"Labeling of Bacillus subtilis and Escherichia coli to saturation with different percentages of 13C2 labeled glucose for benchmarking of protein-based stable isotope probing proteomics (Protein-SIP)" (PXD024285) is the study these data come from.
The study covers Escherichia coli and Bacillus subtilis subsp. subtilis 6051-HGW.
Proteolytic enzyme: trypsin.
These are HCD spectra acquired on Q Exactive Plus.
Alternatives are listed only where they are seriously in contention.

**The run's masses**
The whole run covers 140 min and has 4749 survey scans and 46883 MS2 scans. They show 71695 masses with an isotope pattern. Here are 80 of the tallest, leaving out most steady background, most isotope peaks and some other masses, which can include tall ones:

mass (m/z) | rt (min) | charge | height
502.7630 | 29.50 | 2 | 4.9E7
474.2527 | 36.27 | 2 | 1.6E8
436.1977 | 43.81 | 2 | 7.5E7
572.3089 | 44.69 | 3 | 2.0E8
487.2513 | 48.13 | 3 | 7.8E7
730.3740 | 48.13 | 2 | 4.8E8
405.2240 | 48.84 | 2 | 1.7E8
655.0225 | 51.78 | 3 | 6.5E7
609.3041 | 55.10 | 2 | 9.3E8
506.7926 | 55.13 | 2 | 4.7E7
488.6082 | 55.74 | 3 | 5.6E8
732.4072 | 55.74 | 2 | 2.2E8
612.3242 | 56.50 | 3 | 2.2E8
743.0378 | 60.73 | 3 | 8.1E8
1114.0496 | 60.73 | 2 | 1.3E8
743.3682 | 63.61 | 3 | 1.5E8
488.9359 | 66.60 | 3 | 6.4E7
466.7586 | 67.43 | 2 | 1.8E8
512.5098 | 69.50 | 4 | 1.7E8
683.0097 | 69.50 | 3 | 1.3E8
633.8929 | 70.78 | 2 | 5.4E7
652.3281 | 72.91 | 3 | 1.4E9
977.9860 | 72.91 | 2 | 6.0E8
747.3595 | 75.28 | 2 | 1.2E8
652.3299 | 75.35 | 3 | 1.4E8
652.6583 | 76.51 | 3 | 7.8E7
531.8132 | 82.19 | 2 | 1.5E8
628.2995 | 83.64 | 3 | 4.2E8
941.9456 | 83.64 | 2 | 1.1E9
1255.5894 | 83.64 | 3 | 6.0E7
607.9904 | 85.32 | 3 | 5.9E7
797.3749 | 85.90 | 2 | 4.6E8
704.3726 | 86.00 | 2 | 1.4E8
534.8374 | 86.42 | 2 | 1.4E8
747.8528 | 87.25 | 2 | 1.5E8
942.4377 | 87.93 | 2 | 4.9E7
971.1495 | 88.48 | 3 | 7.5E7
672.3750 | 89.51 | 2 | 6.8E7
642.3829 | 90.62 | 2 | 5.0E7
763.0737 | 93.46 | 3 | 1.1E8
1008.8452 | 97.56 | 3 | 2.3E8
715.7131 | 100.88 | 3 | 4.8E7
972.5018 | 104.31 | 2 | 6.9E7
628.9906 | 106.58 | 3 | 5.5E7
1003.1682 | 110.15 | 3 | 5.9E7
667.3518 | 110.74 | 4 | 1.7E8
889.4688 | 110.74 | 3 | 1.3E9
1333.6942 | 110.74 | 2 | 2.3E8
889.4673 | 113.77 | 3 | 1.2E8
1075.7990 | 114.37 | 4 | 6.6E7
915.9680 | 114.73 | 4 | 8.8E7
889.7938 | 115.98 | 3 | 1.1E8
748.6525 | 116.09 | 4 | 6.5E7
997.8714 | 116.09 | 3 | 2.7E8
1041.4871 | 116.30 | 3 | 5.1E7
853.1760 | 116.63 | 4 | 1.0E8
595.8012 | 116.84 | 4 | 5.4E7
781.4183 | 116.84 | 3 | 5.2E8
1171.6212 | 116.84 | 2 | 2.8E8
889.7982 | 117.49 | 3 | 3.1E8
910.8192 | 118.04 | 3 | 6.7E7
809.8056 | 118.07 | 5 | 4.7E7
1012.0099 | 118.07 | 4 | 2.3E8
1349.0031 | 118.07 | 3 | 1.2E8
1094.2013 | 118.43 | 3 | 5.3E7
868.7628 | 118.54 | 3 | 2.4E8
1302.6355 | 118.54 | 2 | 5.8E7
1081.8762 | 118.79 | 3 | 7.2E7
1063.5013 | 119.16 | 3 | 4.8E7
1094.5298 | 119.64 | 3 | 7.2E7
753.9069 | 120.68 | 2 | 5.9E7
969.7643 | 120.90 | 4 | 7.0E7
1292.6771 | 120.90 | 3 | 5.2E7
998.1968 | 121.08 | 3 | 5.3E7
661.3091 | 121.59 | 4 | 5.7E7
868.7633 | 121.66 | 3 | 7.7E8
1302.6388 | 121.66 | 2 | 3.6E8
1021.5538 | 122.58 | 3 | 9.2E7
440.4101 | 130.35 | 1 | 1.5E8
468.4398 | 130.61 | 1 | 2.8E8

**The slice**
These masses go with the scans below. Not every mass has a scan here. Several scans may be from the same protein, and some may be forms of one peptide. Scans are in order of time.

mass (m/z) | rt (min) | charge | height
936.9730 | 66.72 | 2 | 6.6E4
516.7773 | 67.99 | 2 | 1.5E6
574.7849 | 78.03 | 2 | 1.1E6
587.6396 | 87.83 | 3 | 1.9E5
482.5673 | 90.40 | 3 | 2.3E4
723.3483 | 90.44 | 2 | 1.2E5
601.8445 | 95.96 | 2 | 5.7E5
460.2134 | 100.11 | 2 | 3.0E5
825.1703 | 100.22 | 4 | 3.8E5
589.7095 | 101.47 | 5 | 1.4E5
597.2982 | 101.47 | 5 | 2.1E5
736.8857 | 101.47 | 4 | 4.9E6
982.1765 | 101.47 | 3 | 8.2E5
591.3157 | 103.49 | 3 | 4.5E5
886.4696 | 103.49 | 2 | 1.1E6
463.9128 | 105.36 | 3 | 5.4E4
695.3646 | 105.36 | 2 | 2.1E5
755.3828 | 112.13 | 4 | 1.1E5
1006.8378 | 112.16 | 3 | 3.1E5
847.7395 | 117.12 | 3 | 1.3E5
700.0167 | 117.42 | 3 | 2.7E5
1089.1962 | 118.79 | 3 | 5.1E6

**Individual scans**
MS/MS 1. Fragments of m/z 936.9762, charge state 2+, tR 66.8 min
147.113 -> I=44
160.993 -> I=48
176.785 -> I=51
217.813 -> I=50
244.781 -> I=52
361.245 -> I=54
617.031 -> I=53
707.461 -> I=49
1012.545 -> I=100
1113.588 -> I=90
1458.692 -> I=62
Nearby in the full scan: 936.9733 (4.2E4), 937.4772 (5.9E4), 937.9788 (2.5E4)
Rank 1: LTISSEETTTTGQYTIK
Conf.: 90%
Close rivals: none close
Source protein: Cell wall-binding protein YocH (yocH, O34669)
Peak labels: 147.113 (y1) | 361.245 (y3) | 1012.545 (y9) | 1113.588 (y10) | 1458.692 (y13)

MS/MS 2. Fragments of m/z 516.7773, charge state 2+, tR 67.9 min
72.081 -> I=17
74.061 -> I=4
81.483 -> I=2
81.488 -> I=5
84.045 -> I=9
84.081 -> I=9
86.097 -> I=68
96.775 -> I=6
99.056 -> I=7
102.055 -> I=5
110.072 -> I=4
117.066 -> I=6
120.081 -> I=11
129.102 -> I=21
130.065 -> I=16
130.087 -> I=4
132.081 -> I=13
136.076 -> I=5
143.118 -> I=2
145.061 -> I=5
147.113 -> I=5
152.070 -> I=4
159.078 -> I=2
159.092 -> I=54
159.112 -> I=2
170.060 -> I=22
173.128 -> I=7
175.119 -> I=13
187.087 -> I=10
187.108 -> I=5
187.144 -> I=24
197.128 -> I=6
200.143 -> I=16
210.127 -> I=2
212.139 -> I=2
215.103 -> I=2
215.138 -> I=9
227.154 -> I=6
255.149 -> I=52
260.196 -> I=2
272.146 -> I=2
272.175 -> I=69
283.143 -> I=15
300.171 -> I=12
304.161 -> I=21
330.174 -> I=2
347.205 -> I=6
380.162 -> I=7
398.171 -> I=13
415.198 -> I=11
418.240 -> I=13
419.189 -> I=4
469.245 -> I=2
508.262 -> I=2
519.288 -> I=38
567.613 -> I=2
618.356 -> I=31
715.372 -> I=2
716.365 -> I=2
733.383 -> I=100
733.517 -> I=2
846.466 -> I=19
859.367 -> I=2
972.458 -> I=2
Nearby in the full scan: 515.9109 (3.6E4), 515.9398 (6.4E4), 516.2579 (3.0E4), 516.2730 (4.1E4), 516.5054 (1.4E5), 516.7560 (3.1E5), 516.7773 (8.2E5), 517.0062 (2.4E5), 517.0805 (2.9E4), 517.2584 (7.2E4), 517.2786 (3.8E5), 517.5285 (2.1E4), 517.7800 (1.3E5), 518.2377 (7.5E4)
Rank 1: WLDVTATAR
Conf.: 99%
Close rivals: none close
Source protein: Cysteine desulfurase SufS (sufS, O32164)
Peak labels: 175.119 (y1) | 347.205 (y3) | 418.240 (y4) | 519.288 (y5) | 618.356 (y6) | 733.383 (y7) | 846.466 (y8) | 300.171 (b2) | 415.198 (b3) | 330.174 (y3-17) | 715.372 (y7-18) | 272.175 (a2) | 508.262 (parent-17^2+) | 187.108 (int DV-28) | 215.103 (int DV) | 72.081 (imm(V)) | 74.061 (imm(T)) | 86.097 (imm(L/I)) | 159.092 (imm(W))

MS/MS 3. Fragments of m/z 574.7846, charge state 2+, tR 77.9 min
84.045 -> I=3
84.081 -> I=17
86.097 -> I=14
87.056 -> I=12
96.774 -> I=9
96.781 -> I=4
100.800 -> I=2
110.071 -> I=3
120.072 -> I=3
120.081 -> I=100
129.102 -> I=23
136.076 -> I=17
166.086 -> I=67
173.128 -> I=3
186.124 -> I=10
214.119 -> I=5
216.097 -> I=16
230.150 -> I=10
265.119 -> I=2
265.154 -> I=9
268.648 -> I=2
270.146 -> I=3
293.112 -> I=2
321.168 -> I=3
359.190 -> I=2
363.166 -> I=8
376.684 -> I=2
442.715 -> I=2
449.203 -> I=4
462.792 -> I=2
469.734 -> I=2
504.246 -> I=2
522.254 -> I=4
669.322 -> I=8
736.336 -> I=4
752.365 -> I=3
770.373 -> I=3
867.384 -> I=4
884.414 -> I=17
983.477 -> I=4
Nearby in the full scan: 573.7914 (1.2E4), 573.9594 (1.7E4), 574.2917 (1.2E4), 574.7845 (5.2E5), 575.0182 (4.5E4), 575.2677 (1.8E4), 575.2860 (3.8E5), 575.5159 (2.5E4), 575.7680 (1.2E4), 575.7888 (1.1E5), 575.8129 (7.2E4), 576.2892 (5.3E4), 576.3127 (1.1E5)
Rank 1: TKEYFTNVF
Conf.: 99%
Close rivals: none close
Source protein: Cysteine desulfurase SufS (sufS, O32164)
Peak labels: 166.086 (y1) | 265.154 (y2) | 230.150 (b2) | 359.190 (b3) | 522.254 (b4) | 669.322 (b5) | 770.373 (b6) | 884.414 (b7) | 442.715 (b7^2+) | 983.477 (b8) | 504.246 (b4-18) | 752.365 (b6-18) | 376.684 (b6-18^2+) | 867.384 (b7-17) | 186.124 (int NV-28) | 214.119 (int NV) | 216.097 (int TN) | 265.119 (int EY-28) | 293.112 (int EY) | 363.166 (int FTN) | 84.045 (imm(E-18)) | 84.081 (imm(K-17)) | 87.056 (imm(N)) | 120.081 (imm(F)) | 136.076 (imm(Y))

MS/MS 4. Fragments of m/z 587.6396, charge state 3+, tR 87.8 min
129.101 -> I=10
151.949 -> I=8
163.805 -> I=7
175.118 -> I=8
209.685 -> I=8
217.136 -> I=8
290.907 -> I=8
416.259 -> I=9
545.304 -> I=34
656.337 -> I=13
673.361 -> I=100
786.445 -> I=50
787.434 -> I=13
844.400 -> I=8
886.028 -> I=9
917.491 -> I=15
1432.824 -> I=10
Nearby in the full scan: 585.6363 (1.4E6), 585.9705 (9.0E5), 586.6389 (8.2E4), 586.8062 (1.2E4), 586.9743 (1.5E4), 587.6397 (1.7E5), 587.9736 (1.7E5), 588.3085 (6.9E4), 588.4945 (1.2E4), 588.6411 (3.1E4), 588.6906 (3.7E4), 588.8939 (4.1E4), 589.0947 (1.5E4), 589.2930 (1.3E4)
Rank 1: ENKDIMLMIQEQIR
Conf.: 90%
Close rivals: none close
Source protein: Protein RecA (recA, P16971)
Peak labels: 175.118 (y1) | 416.259 (y3) | 545.304 (y4) | 673.361 (y5) | 786.445 (y6) | 917.491 (y7) | 656.337 (y5-17)

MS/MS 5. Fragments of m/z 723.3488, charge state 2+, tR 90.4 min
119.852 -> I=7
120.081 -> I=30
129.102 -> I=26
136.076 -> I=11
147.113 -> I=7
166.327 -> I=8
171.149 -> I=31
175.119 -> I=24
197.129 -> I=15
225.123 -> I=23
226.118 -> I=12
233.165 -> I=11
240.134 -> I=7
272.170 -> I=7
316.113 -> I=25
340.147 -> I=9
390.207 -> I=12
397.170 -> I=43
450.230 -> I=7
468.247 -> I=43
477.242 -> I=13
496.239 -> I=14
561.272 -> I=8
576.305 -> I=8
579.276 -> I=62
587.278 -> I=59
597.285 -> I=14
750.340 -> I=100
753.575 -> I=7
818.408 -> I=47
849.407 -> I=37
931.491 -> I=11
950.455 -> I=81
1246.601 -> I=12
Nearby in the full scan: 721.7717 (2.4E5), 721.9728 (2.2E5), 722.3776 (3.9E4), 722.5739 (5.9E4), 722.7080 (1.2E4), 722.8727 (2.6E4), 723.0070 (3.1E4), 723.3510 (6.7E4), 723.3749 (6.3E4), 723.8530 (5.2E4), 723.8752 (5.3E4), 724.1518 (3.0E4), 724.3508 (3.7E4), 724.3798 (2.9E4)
Rank 1: (pyro)-QLDGVTVYGPEER
Conf.: 99%
Close rivals: none close
Source protein: Cysteine desulfurase SufS (sufS, O32164)
Peak labels: 175.119 (y1) | 587.278 (y5) | 750.340 (y6) | 849.407 (y7) | 950.455 (y8) | 225.123 (b2) | 340.147 (b3) | 397.170 (b4) | 496.239 (b5) | 597.285 (b6) | 579.276 (b6-18) | 197.129 (a2) | 468.247 (a5) | 136.076 (imm(Y))

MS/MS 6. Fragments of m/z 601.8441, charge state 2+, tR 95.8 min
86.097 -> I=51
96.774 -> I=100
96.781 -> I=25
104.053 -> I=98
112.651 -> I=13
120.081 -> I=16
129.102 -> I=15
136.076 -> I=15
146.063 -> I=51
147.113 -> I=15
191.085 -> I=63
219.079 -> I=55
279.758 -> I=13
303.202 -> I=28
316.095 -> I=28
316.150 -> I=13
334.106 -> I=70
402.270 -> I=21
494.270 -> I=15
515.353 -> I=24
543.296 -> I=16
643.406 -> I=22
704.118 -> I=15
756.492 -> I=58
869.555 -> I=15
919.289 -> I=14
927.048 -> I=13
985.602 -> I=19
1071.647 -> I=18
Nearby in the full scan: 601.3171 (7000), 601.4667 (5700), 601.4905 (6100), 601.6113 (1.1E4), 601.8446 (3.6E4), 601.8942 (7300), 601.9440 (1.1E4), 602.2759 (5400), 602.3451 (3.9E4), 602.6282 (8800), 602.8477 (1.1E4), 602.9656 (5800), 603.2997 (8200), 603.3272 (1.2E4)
Rank 1: MSDLLQIVGVK
Conf.: 99%
Close rivals: none close
Source protein: Pyrophosphatase PpaX (ppaX, Q9JMQ2)
Peak labels: 147.113 (y1) | 303.202 (y3) | 402.270 (y4) | 515.353 (y5) | 643.406 (y6) | 756.492 (y7) | 1071.647 (y10) | 219.079 (b2) | 334.106 (b3) | 129.102 (y1-18) | 316.095 (b3-18) | 191.085 (a2) | 316.150 (int SDL) | 86.097 (imm(L/I)) | 104.053 (imm(M))

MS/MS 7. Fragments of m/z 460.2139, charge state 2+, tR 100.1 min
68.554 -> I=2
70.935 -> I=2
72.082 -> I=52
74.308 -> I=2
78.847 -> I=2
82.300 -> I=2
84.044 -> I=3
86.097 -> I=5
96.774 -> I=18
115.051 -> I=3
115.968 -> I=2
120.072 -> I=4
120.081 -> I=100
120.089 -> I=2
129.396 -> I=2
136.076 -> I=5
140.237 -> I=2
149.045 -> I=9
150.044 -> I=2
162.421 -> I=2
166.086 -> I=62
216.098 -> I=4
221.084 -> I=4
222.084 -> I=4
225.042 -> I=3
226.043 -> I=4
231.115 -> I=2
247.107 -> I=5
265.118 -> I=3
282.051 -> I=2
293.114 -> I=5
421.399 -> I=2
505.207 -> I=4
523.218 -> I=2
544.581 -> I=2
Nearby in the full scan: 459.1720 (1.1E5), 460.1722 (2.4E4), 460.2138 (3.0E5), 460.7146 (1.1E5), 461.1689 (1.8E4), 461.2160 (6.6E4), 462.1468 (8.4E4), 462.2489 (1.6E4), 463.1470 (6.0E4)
Rank 1: EYFTNVF
Conf.: 55%
Close rivals: anything else, 45%
Source protein: Cysteine desulfurase SufS (sufS, O32164), if the peptide is right
Peak labels: 166.086 (y1) | 293.114 (b2) | 523.218 (b4-18) | 265.118 (a2) | 216.098 (int TN) | 72.082 (imm(V)) | 84.044 (imm(E-18)) | 120.081 (imm(F)) | 136.076 (imm(Y))

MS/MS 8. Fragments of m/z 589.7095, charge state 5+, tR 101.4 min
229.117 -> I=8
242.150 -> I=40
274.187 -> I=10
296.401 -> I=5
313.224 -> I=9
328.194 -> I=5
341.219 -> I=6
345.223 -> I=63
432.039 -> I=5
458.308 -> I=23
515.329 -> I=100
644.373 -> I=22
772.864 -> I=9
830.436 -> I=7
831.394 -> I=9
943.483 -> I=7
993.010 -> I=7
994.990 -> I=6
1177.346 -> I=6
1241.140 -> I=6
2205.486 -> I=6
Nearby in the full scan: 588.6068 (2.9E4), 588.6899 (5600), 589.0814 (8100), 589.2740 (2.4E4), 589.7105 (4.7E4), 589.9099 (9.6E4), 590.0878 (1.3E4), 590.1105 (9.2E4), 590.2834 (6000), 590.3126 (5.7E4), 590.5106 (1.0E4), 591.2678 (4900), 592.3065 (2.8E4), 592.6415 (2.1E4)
Rank 1: AGLVTFNLDDVHPHDVATVLDAEGIAVR
Conf.: 90%
Close rivals: none close
Source protein: Cysteine desulfurase SufS (sufS, O32164)
Peak labels: 274.187 (y2) | 345.223 (y3) | 458.308 (y4) | 515.329 (y5) | 644.373 (y6) | 830.436 (y8) | 242.150 (b3) | 341.219 (b4) | 328.194 (y3-17) | 313.224 (a4) | 229.117 (int LD)

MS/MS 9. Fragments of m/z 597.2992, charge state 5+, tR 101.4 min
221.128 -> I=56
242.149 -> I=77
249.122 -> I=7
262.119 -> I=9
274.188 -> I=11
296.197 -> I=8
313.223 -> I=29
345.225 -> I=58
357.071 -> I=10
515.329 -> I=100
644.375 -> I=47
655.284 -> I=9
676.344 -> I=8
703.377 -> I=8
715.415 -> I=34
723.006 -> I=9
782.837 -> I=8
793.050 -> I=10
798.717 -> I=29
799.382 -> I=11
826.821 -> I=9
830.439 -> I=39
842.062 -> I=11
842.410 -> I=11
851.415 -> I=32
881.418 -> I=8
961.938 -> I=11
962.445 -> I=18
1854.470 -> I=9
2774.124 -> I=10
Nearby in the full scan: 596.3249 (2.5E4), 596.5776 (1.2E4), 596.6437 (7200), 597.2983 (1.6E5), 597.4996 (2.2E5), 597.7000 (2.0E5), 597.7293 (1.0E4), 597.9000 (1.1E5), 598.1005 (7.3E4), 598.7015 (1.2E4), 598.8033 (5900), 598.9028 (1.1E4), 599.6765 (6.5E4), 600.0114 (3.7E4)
Rank 1: AGLVTFNLDDVHPHDVATVLDAEGIAVR with a calcium ion in place of two protons (+37.947 Da) (unlocalised)
Conf.: 40%
Close rivals: anything else, 60%
Source protein: Cysteine desulfurase SufS (sufS, O32164), if the peptide is right
Peak labels: 274.188 (y2) | 345.225 (y3) | 515.329 (y5) | 644.375 (y6) | 715.415 (y7) | 830.439 (y8) | 723.006 (y20^3+) | 798.717 (y22^3+) | 881.418 (y24^3+) | 242.149 (b3) | 703.377 (b7) | 961.938 (b18-18^2+) | 962.445 (b18-17^2+) | 221.128 (int TF-28) | 249.122 (int TF) | 262.119 (int FN)

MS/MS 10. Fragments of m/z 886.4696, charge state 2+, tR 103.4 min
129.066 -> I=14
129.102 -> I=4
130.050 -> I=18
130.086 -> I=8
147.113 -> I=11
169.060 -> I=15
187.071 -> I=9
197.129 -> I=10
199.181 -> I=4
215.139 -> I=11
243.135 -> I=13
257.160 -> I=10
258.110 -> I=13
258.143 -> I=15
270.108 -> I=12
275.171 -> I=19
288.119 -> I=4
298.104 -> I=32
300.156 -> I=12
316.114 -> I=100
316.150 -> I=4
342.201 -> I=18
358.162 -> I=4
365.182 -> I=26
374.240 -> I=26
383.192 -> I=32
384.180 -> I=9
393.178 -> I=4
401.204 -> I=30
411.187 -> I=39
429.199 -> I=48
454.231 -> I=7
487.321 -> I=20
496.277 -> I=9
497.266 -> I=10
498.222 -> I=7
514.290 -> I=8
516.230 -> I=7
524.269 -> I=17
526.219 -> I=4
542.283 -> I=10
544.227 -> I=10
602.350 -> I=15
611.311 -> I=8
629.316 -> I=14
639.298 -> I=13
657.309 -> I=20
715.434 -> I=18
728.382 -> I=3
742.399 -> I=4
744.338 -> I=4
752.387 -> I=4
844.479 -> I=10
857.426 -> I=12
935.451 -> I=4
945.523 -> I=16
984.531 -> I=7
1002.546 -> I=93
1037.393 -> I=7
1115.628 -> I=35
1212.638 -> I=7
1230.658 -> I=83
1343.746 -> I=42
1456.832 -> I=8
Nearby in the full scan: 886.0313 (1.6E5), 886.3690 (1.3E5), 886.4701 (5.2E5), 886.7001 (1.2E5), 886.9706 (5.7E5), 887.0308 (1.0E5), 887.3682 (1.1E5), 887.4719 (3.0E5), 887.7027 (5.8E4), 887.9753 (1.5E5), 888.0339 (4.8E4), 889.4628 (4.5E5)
Rank 1: EGEIIDLGTELDIVQK
Conf.: 99%
Close rivals: none close
Source protein: Protein RecA (recA, P16971)
Peak labels: 147.113 (y1) | 275.171 (y2) | 374.240 (y3) | 487.321 (y4) | 602.350 (y5) | 715.434 (y6) | 844.479 (y7) | 945.523 (y8) | 1002.546 (y9) | 1115.628 (y10) | 1230.658 (y11) | 1343.746 (y12) | 1456.832 (y13) | 187.071 (b2) | 316.114 (b3) | 429.199 (b4) | 542.283 (b5) | 657.309 (b6) | 129.102 (y1-18) | 130.086 (y1-17) | 257.160 (y2-18) | 258.143 (y2-17) | 984.531 (y9-18) | 1212.638 (y11-18) | 169.060 (b2-18) | 298.104 (b3-18) | 411.187 (b4-18) | 524.269 (b5-18) | 639.298 (b6-18) | 752.387 (b7-18) | 288.119 (a3) | 401.204 (a4) | 514.290 (a5) | 629.316 (a6) | 215.139 (int EI-28) | 243.135 (int EI) | 300.156 (int GEI) | 342.201 (int IID) | 358.162 (int ELD)

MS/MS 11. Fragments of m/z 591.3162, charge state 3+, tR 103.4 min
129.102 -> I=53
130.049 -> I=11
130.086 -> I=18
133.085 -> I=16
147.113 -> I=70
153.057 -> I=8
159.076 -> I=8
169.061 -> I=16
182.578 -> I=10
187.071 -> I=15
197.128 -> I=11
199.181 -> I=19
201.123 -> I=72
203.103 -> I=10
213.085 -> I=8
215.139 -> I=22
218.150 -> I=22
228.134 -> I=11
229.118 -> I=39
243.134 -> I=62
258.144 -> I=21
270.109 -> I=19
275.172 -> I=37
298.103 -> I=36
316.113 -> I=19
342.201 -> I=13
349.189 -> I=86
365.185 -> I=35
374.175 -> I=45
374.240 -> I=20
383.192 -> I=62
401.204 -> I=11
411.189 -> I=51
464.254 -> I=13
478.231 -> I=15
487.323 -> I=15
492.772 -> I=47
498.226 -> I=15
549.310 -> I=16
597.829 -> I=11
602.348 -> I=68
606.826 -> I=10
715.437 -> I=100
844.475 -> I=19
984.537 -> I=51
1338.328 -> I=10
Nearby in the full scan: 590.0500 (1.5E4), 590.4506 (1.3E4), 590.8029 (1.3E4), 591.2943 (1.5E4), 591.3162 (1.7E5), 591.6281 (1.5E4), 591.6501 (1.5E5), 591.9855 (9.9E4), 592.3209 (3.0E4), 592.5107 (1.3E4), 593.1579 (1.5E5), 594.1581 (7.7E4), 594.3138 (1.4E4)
The same neutral mass as scan 10, at another charge and at about the same time. Shared peaks include scan 10's b3, y1, y2, y3, y4, y5, y6 and y7.
Rank 1: EGEIIDLGTELDIVQK
Conf.: 99%
Close rivals: none close
Source protein: Protein RecA (recA, P16971)
Peak labels: 147.113 (y1) | 275.172 (y2) | 374.240 (y3) | 487.323 (y4) | 602.348 (y5) | 715.437 (y6) | 844.475 (y7) | 187.071 (b2) | 316.113 (b3) | 129.102 (y1-18) | 130.086 (y1-17) | 258.144 (y2-17) | 984.537 (y9-18) | 492.772 (y9-18^2+) | 549.310 (y10-18^2+) | 606.826 (y11-18^2+) | 169.061 (b2-18) | 298.103 (b3-18) | 411.189 (b4-18) | 159.076 (a2) | 201.123 (int ID-28) | 215.139 (int EI-28) | 228.134 (int VQ) | 229.118 (int ID) | 243.134 (int EI) | 342.201 (int IID) | 401.204 (int LGTE)

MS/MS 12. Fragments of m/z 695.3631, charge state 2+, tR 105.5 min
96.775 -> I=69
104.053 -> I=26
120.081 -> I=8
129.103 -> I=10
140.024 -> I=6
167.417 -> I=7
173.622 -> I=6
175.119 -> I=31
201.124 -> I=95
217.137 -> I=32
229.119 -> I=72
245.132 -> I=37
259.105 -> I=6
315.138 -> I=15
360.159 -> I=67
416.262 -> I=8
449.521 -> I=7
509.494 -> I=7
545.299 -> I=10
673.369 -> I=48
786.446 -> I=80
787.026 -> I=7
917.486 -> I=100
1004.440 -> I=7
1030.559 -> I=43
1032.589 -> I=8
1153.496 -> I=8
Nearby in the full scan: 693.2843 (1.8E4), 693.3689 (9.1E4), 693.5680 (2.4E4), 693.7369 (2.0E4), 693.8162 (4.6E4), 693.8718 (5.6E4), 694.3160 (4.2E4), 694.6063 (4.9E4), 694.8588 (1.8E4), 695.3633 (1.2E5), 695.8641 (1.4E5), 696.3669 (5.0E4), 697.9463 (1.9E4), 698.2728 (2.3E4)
Relative to scan 4, this peptide measures about 371.19 Da lighter. The peaks in common include that scan's y1, y3, y4, y5, y6 and y7.
Rank 1: DIMLMIQEQIR
Conf.: 99%
Close rivals: none close
Source protein: Protein RecA (recA, P16971)
Peak labels: 175.119 (y1) | 416.262 (y3) | 545.299 (y4) | 673.369 (y5) | 786.446 (y6) | 917.486 (y7) | 1030.559 (y8) | 229.119 (b2) | 360.159 (b3) | 201.124 (a2) | 217.137 (int IM-28) | 245.132 (int IM) | 104.053 (imm(M))

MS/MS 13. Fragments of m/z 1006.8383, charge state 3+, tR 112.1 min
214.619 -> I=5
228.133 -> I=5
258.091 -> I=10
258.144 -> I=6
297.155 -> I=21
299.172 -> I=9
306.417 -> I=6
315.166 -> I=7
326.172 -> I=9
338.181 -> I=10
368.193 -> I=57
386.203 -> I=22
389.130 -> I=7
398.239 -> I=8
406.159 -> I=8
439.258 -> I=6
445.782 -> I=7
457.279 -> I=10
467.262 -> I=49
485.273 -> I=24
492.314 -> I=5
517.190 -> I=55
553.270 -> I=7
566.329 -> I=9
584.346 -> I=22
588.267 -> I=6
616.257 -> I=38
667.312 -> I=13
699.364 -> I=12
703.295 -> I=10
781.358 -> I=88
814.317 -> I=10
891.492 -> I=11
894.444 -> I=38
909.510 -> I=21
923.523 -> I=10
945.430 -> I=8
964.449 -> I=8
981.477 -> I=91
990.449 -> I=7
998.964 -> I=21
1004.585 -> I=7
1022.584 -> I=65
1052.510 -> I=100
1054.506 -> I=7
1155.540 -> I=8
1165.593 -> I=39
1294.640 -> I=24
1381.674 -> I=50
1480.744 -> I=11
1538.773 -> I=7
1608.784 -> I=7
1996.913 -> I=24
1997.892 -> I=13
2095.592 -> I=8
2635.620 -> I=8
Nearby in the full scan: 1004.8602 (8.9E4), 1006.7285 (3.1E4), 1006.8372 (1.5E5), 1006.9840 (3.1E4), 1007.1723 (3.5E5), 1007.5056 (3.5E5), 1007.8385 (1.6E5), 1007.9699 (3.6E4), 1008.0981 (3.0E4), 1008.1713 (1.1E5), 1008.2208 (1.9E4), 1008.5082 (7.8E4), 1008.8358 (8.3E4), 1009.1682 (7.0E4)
Rank 1: SVAGAVVDPLLPC(cam)MQVSELASLNNNTYR
Conf.: 99%
Close rivals: none close
Source protein: NAD kinase 2 (nadK2, O34934)
Peak labels: 338.181 (y2) | 553.270 (y4) | 667.312 (y5) | 781.358 (y6) | 894.444 (y7) | 981.477 (y8) | 1052.510 (y9) | 1165.593 (y10) | 1294.640 (y11) | 1381.674 (y12) | 1480.744 (y13) | 1608.784 (y14) | 1996.913 (y17) | 998.964 (y17^2+) | 258.144 (b3) | 315.166 (b4) | 386.203 (b5) | 485.273 (b6) | 584.346 (b7) | 699.364 (b8) | 909.510 (b10) | 1022.584 (b11) | 1538.773 (b15) | 964.449 (y8-17) | 990.449 (y17-17^2+) | 297.155 (b4-18) | 368.193 (b5-18) | 467.262 (b6-18) | 566.329 (b7-18) | 891.492 (b10-18) | 1004.585 (b11-18) | 457.279 (a6) | 228.133 (int QV) | 258.091 (int PC(cam)) | 299.172 (int VAGA) | 326.172 (int DPL) | 389.130 (int PC(cam)M) | 517.190 (int PC(cam)MQ) | 616.257 (int PC(cam)MQV)

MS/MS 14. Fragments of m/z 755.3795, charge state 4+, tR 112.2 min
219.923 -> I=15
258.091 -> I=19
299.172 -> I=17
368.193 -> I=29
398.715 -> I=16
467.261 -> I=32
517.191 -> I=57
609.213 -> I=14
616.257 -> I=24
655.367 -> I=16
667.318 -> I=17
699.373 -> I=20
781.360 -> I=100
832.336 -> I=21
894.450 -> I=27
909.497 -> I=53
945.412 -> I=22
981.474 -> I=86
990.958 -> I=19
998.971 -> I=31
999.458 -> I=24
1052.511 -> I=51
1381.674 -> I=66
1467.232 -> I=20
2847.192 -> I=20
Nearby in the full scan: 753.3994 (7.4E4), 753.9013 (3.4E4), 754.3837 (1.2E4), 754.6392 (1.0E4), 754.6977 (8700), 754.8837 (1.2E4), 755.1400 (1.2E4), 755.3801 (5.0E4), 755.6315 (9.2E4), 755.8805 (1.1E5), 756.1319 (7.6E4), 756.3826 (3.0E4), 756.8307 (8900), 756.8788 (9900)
The same neutral mass as scan 13, in a different charge state and at about the same time. Shared peaks include scan 13's b10, y5, y6, y7, y8, y9, y12 and y17^2+.
Rank 1: SVAGAVVDPLLPC(cam)MQVSELASLNNNTYR
Conf.: 90%
Close rivals: none close
Source protein: NAD kinase 2 (nadK2, O34934)
Peak labels: 667.318 (y5) | 781.360 (y6) | 894.450 (y7) | 981.474 (y8) | 1052.511 (y9) | 1381.674 (y12) | 998.971 (y17^2+) | 699.373 (b8) | 909.497 (b10) | 368.193 (b5-18) | 467.261 (b6-18) | 258.091 (int PC(cam)) | 299.172 (int VAGA) | 517.191 (int PC(cam)MQ) | 616.257 (int PC(cam)MQV)

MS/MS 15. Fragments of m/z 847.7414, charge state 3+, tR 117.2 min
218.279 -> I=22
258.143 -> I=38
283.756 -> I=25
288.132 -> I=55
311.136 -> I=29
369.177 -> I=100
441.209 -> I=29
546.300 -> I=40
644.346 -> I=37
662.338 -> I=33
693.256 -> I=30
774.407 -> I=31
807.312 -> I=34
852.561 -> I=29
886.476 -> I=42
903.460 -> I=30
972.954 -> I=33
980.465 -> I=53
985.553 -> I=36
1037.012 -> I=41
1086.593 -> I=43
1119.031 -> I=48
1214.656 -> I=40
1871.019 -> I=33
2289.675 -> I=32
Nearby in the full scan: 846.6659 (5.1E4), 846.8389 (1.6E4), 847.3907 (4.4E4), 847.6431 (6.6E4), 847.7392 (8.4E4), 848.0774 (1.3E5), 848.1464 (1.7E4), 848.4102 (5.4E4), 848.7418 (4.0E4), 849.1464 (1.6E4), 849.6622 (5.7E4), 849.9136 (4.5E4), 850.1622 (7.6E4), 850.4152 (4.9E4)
Rank 1: ASFYLYNTEEEIDKLVEALQK, carrying a calcium ion in place of two protons (+37.947 Da) at an undetermined site
Conf.: 40%
Close rivals: anything else, 60%
Source protein: Cysteine desulfurase SufS (sufS, O32164), if the peptide is right
Peak labels: 662.338 (y11^2+) | 980.465 (y16^2+) | 1037.012 (y17^2+) | 258.143 (y2-17) | 288.132 (b3-18)

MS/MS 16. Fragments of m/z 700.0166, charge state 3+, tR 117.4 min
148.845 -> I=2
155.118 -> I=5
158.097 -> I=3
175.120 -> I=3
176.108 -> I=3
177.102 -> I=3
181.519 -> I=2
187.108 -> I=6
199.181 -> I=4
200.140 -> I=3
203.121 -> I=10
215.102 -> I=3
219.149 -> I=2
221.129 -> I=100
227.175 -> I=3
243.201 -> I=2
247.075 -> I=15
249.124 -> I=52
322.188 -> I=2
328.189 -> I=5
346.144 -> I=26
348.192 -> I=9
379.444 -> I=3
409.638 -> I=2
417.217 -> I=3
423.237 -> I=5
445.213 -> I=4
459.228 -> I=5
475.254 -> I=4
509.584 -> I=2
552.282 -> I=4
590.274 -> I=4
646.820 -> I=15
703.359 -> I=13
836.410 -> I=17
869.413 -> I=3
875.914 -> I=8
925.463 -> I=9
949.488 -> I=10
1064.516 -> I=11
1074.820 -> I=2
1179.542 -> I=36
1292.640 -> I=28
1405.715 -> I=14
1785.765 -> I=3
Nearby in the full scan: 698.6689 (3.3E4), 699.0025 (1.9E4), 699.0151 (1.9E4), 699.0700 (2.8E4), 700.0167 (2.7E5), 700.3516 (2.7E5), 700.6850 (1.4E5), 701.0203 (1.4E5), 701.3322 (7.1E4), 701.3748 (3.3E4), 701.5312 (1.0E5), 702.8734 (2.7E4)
Rank 1: TFVMDVLIDDLHFETFR
Conf.: 99%
Close rivals: none close
Source protein: NAD kinase 2 (nadK2, O34934)
Peak labels: 175.120 (y1) | 322.188 (y2) | 423.237 (y3) | 552.282 (y4) | 836.410 (y6) | 949.488 (y7) | 475.254 (y7^2+) | 1064.516 (y8) | 1179.542 (y9) | 590.274 (y9^2+) | 1292.640 (y10) | 646.820 (y10^2+) | 1405.715 (y11) | 703.359 (y11^2+) | 925.463 (y15^2+) | 249.124 (b2) | 348.192 (b3) | 221.129 (a2) | 187.108 (int DV-28) | 199.181 (int LI-28) | 215.102 (int DV) | 227.175 (int LI) | 247.075 (int MD) | 328.189 (int DVL) | 346.144 (int VMD) | 445.213 (int VMDV) | 459.228 (int MDVL)

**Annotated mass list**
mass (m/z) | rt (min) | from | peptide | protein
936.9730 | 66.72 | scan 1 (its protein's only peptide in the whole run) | LTISSEETTTTGQYTIK | yocH (rests on one peptide)
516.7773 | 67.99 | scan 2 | WLDVTATAR | sufS
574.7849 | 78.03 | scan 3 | TKEYFTNVF | sufS
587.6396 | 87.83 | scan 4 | ENKDIMLMIQEQIR | recA
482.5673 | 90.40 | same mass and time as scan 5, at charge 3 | (pyro)-QLDGVTVYGPEER | sufS
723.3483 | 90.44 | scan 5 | (pyro)-QLDGVTVYGPEER | sufS
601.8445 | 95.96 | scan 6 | MSDLLQIVGVK | ppaX
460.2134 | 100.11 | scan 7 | EYFTNVF (uncertain) | sufS, if the peptide is right
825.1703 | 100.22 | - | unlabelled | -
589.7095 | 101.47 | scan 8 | AGLVTFNLDDVHPHDVATVLDAEGIAVR | sufS
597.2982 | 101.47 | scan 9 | AGLVTFNLDDVHPHDVATVLDAEGIAVR plus a calcium ion in place of two protons (+37.947 Da), site not determined (only a guess) | sufS, if the peptide is right
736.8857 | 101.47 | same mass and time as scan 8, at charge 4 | AGLVTFNLDDVHPHDVATVLDAEGIAVR | sufS
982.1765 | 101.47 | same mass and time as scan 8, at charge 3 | AGLVTFNLDDVHPHDVATVLDAEGIAVR | sufS
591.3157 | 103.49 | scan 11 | EGEIIDLGTELDIVQK | recA
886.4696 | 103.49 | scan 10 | EGEIIDLGTELDIVQK | recA
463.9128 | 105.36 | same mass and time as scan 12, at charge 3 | DIMLMIQEQIR | recA
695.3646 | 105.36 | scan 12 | DIMLMIQEQIR | recA
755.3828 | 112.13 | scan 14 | SVAGAVVDPLLPC(cam)MQVSELASLNNNTYR | nadK2
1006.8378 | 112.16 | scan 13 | SVAGAVVDPLLPC(cam)MQVSELASLNNNTYR | nadK2
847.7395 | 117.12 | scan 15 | ASFYLYNTEEEIDKLVEALQK with a calcium ion in place of two protons (+37.947 Da) (unlocalised) (only a guess) | sufS, if the peptide is right
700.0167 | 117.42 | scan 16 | TFVMDVLIDDLHFETFR | nadK2
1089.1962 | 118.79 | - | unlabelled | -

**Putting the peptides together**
- Scans 2, 3, 5 and 8: 4 peptides of Cysteine desulfurase SufS (sufS, O32164). These scans cover residues 316-356, 368-376 and 398-406 of its 406 residues. Scans 7, 9 and 15 may belong here too.
- Scans 4, 10, 11 and 12: 3 peptides of Protein RecA (recA, P16971). These scans cover residues 269-284 and 309-322 of its 348 residues.
- Scans 13, 14 and 16: 2 peptides of NAD kinase 2 (nadK2, O34934). These scans cover residues 135-151 and 169-196 of its 267 residues.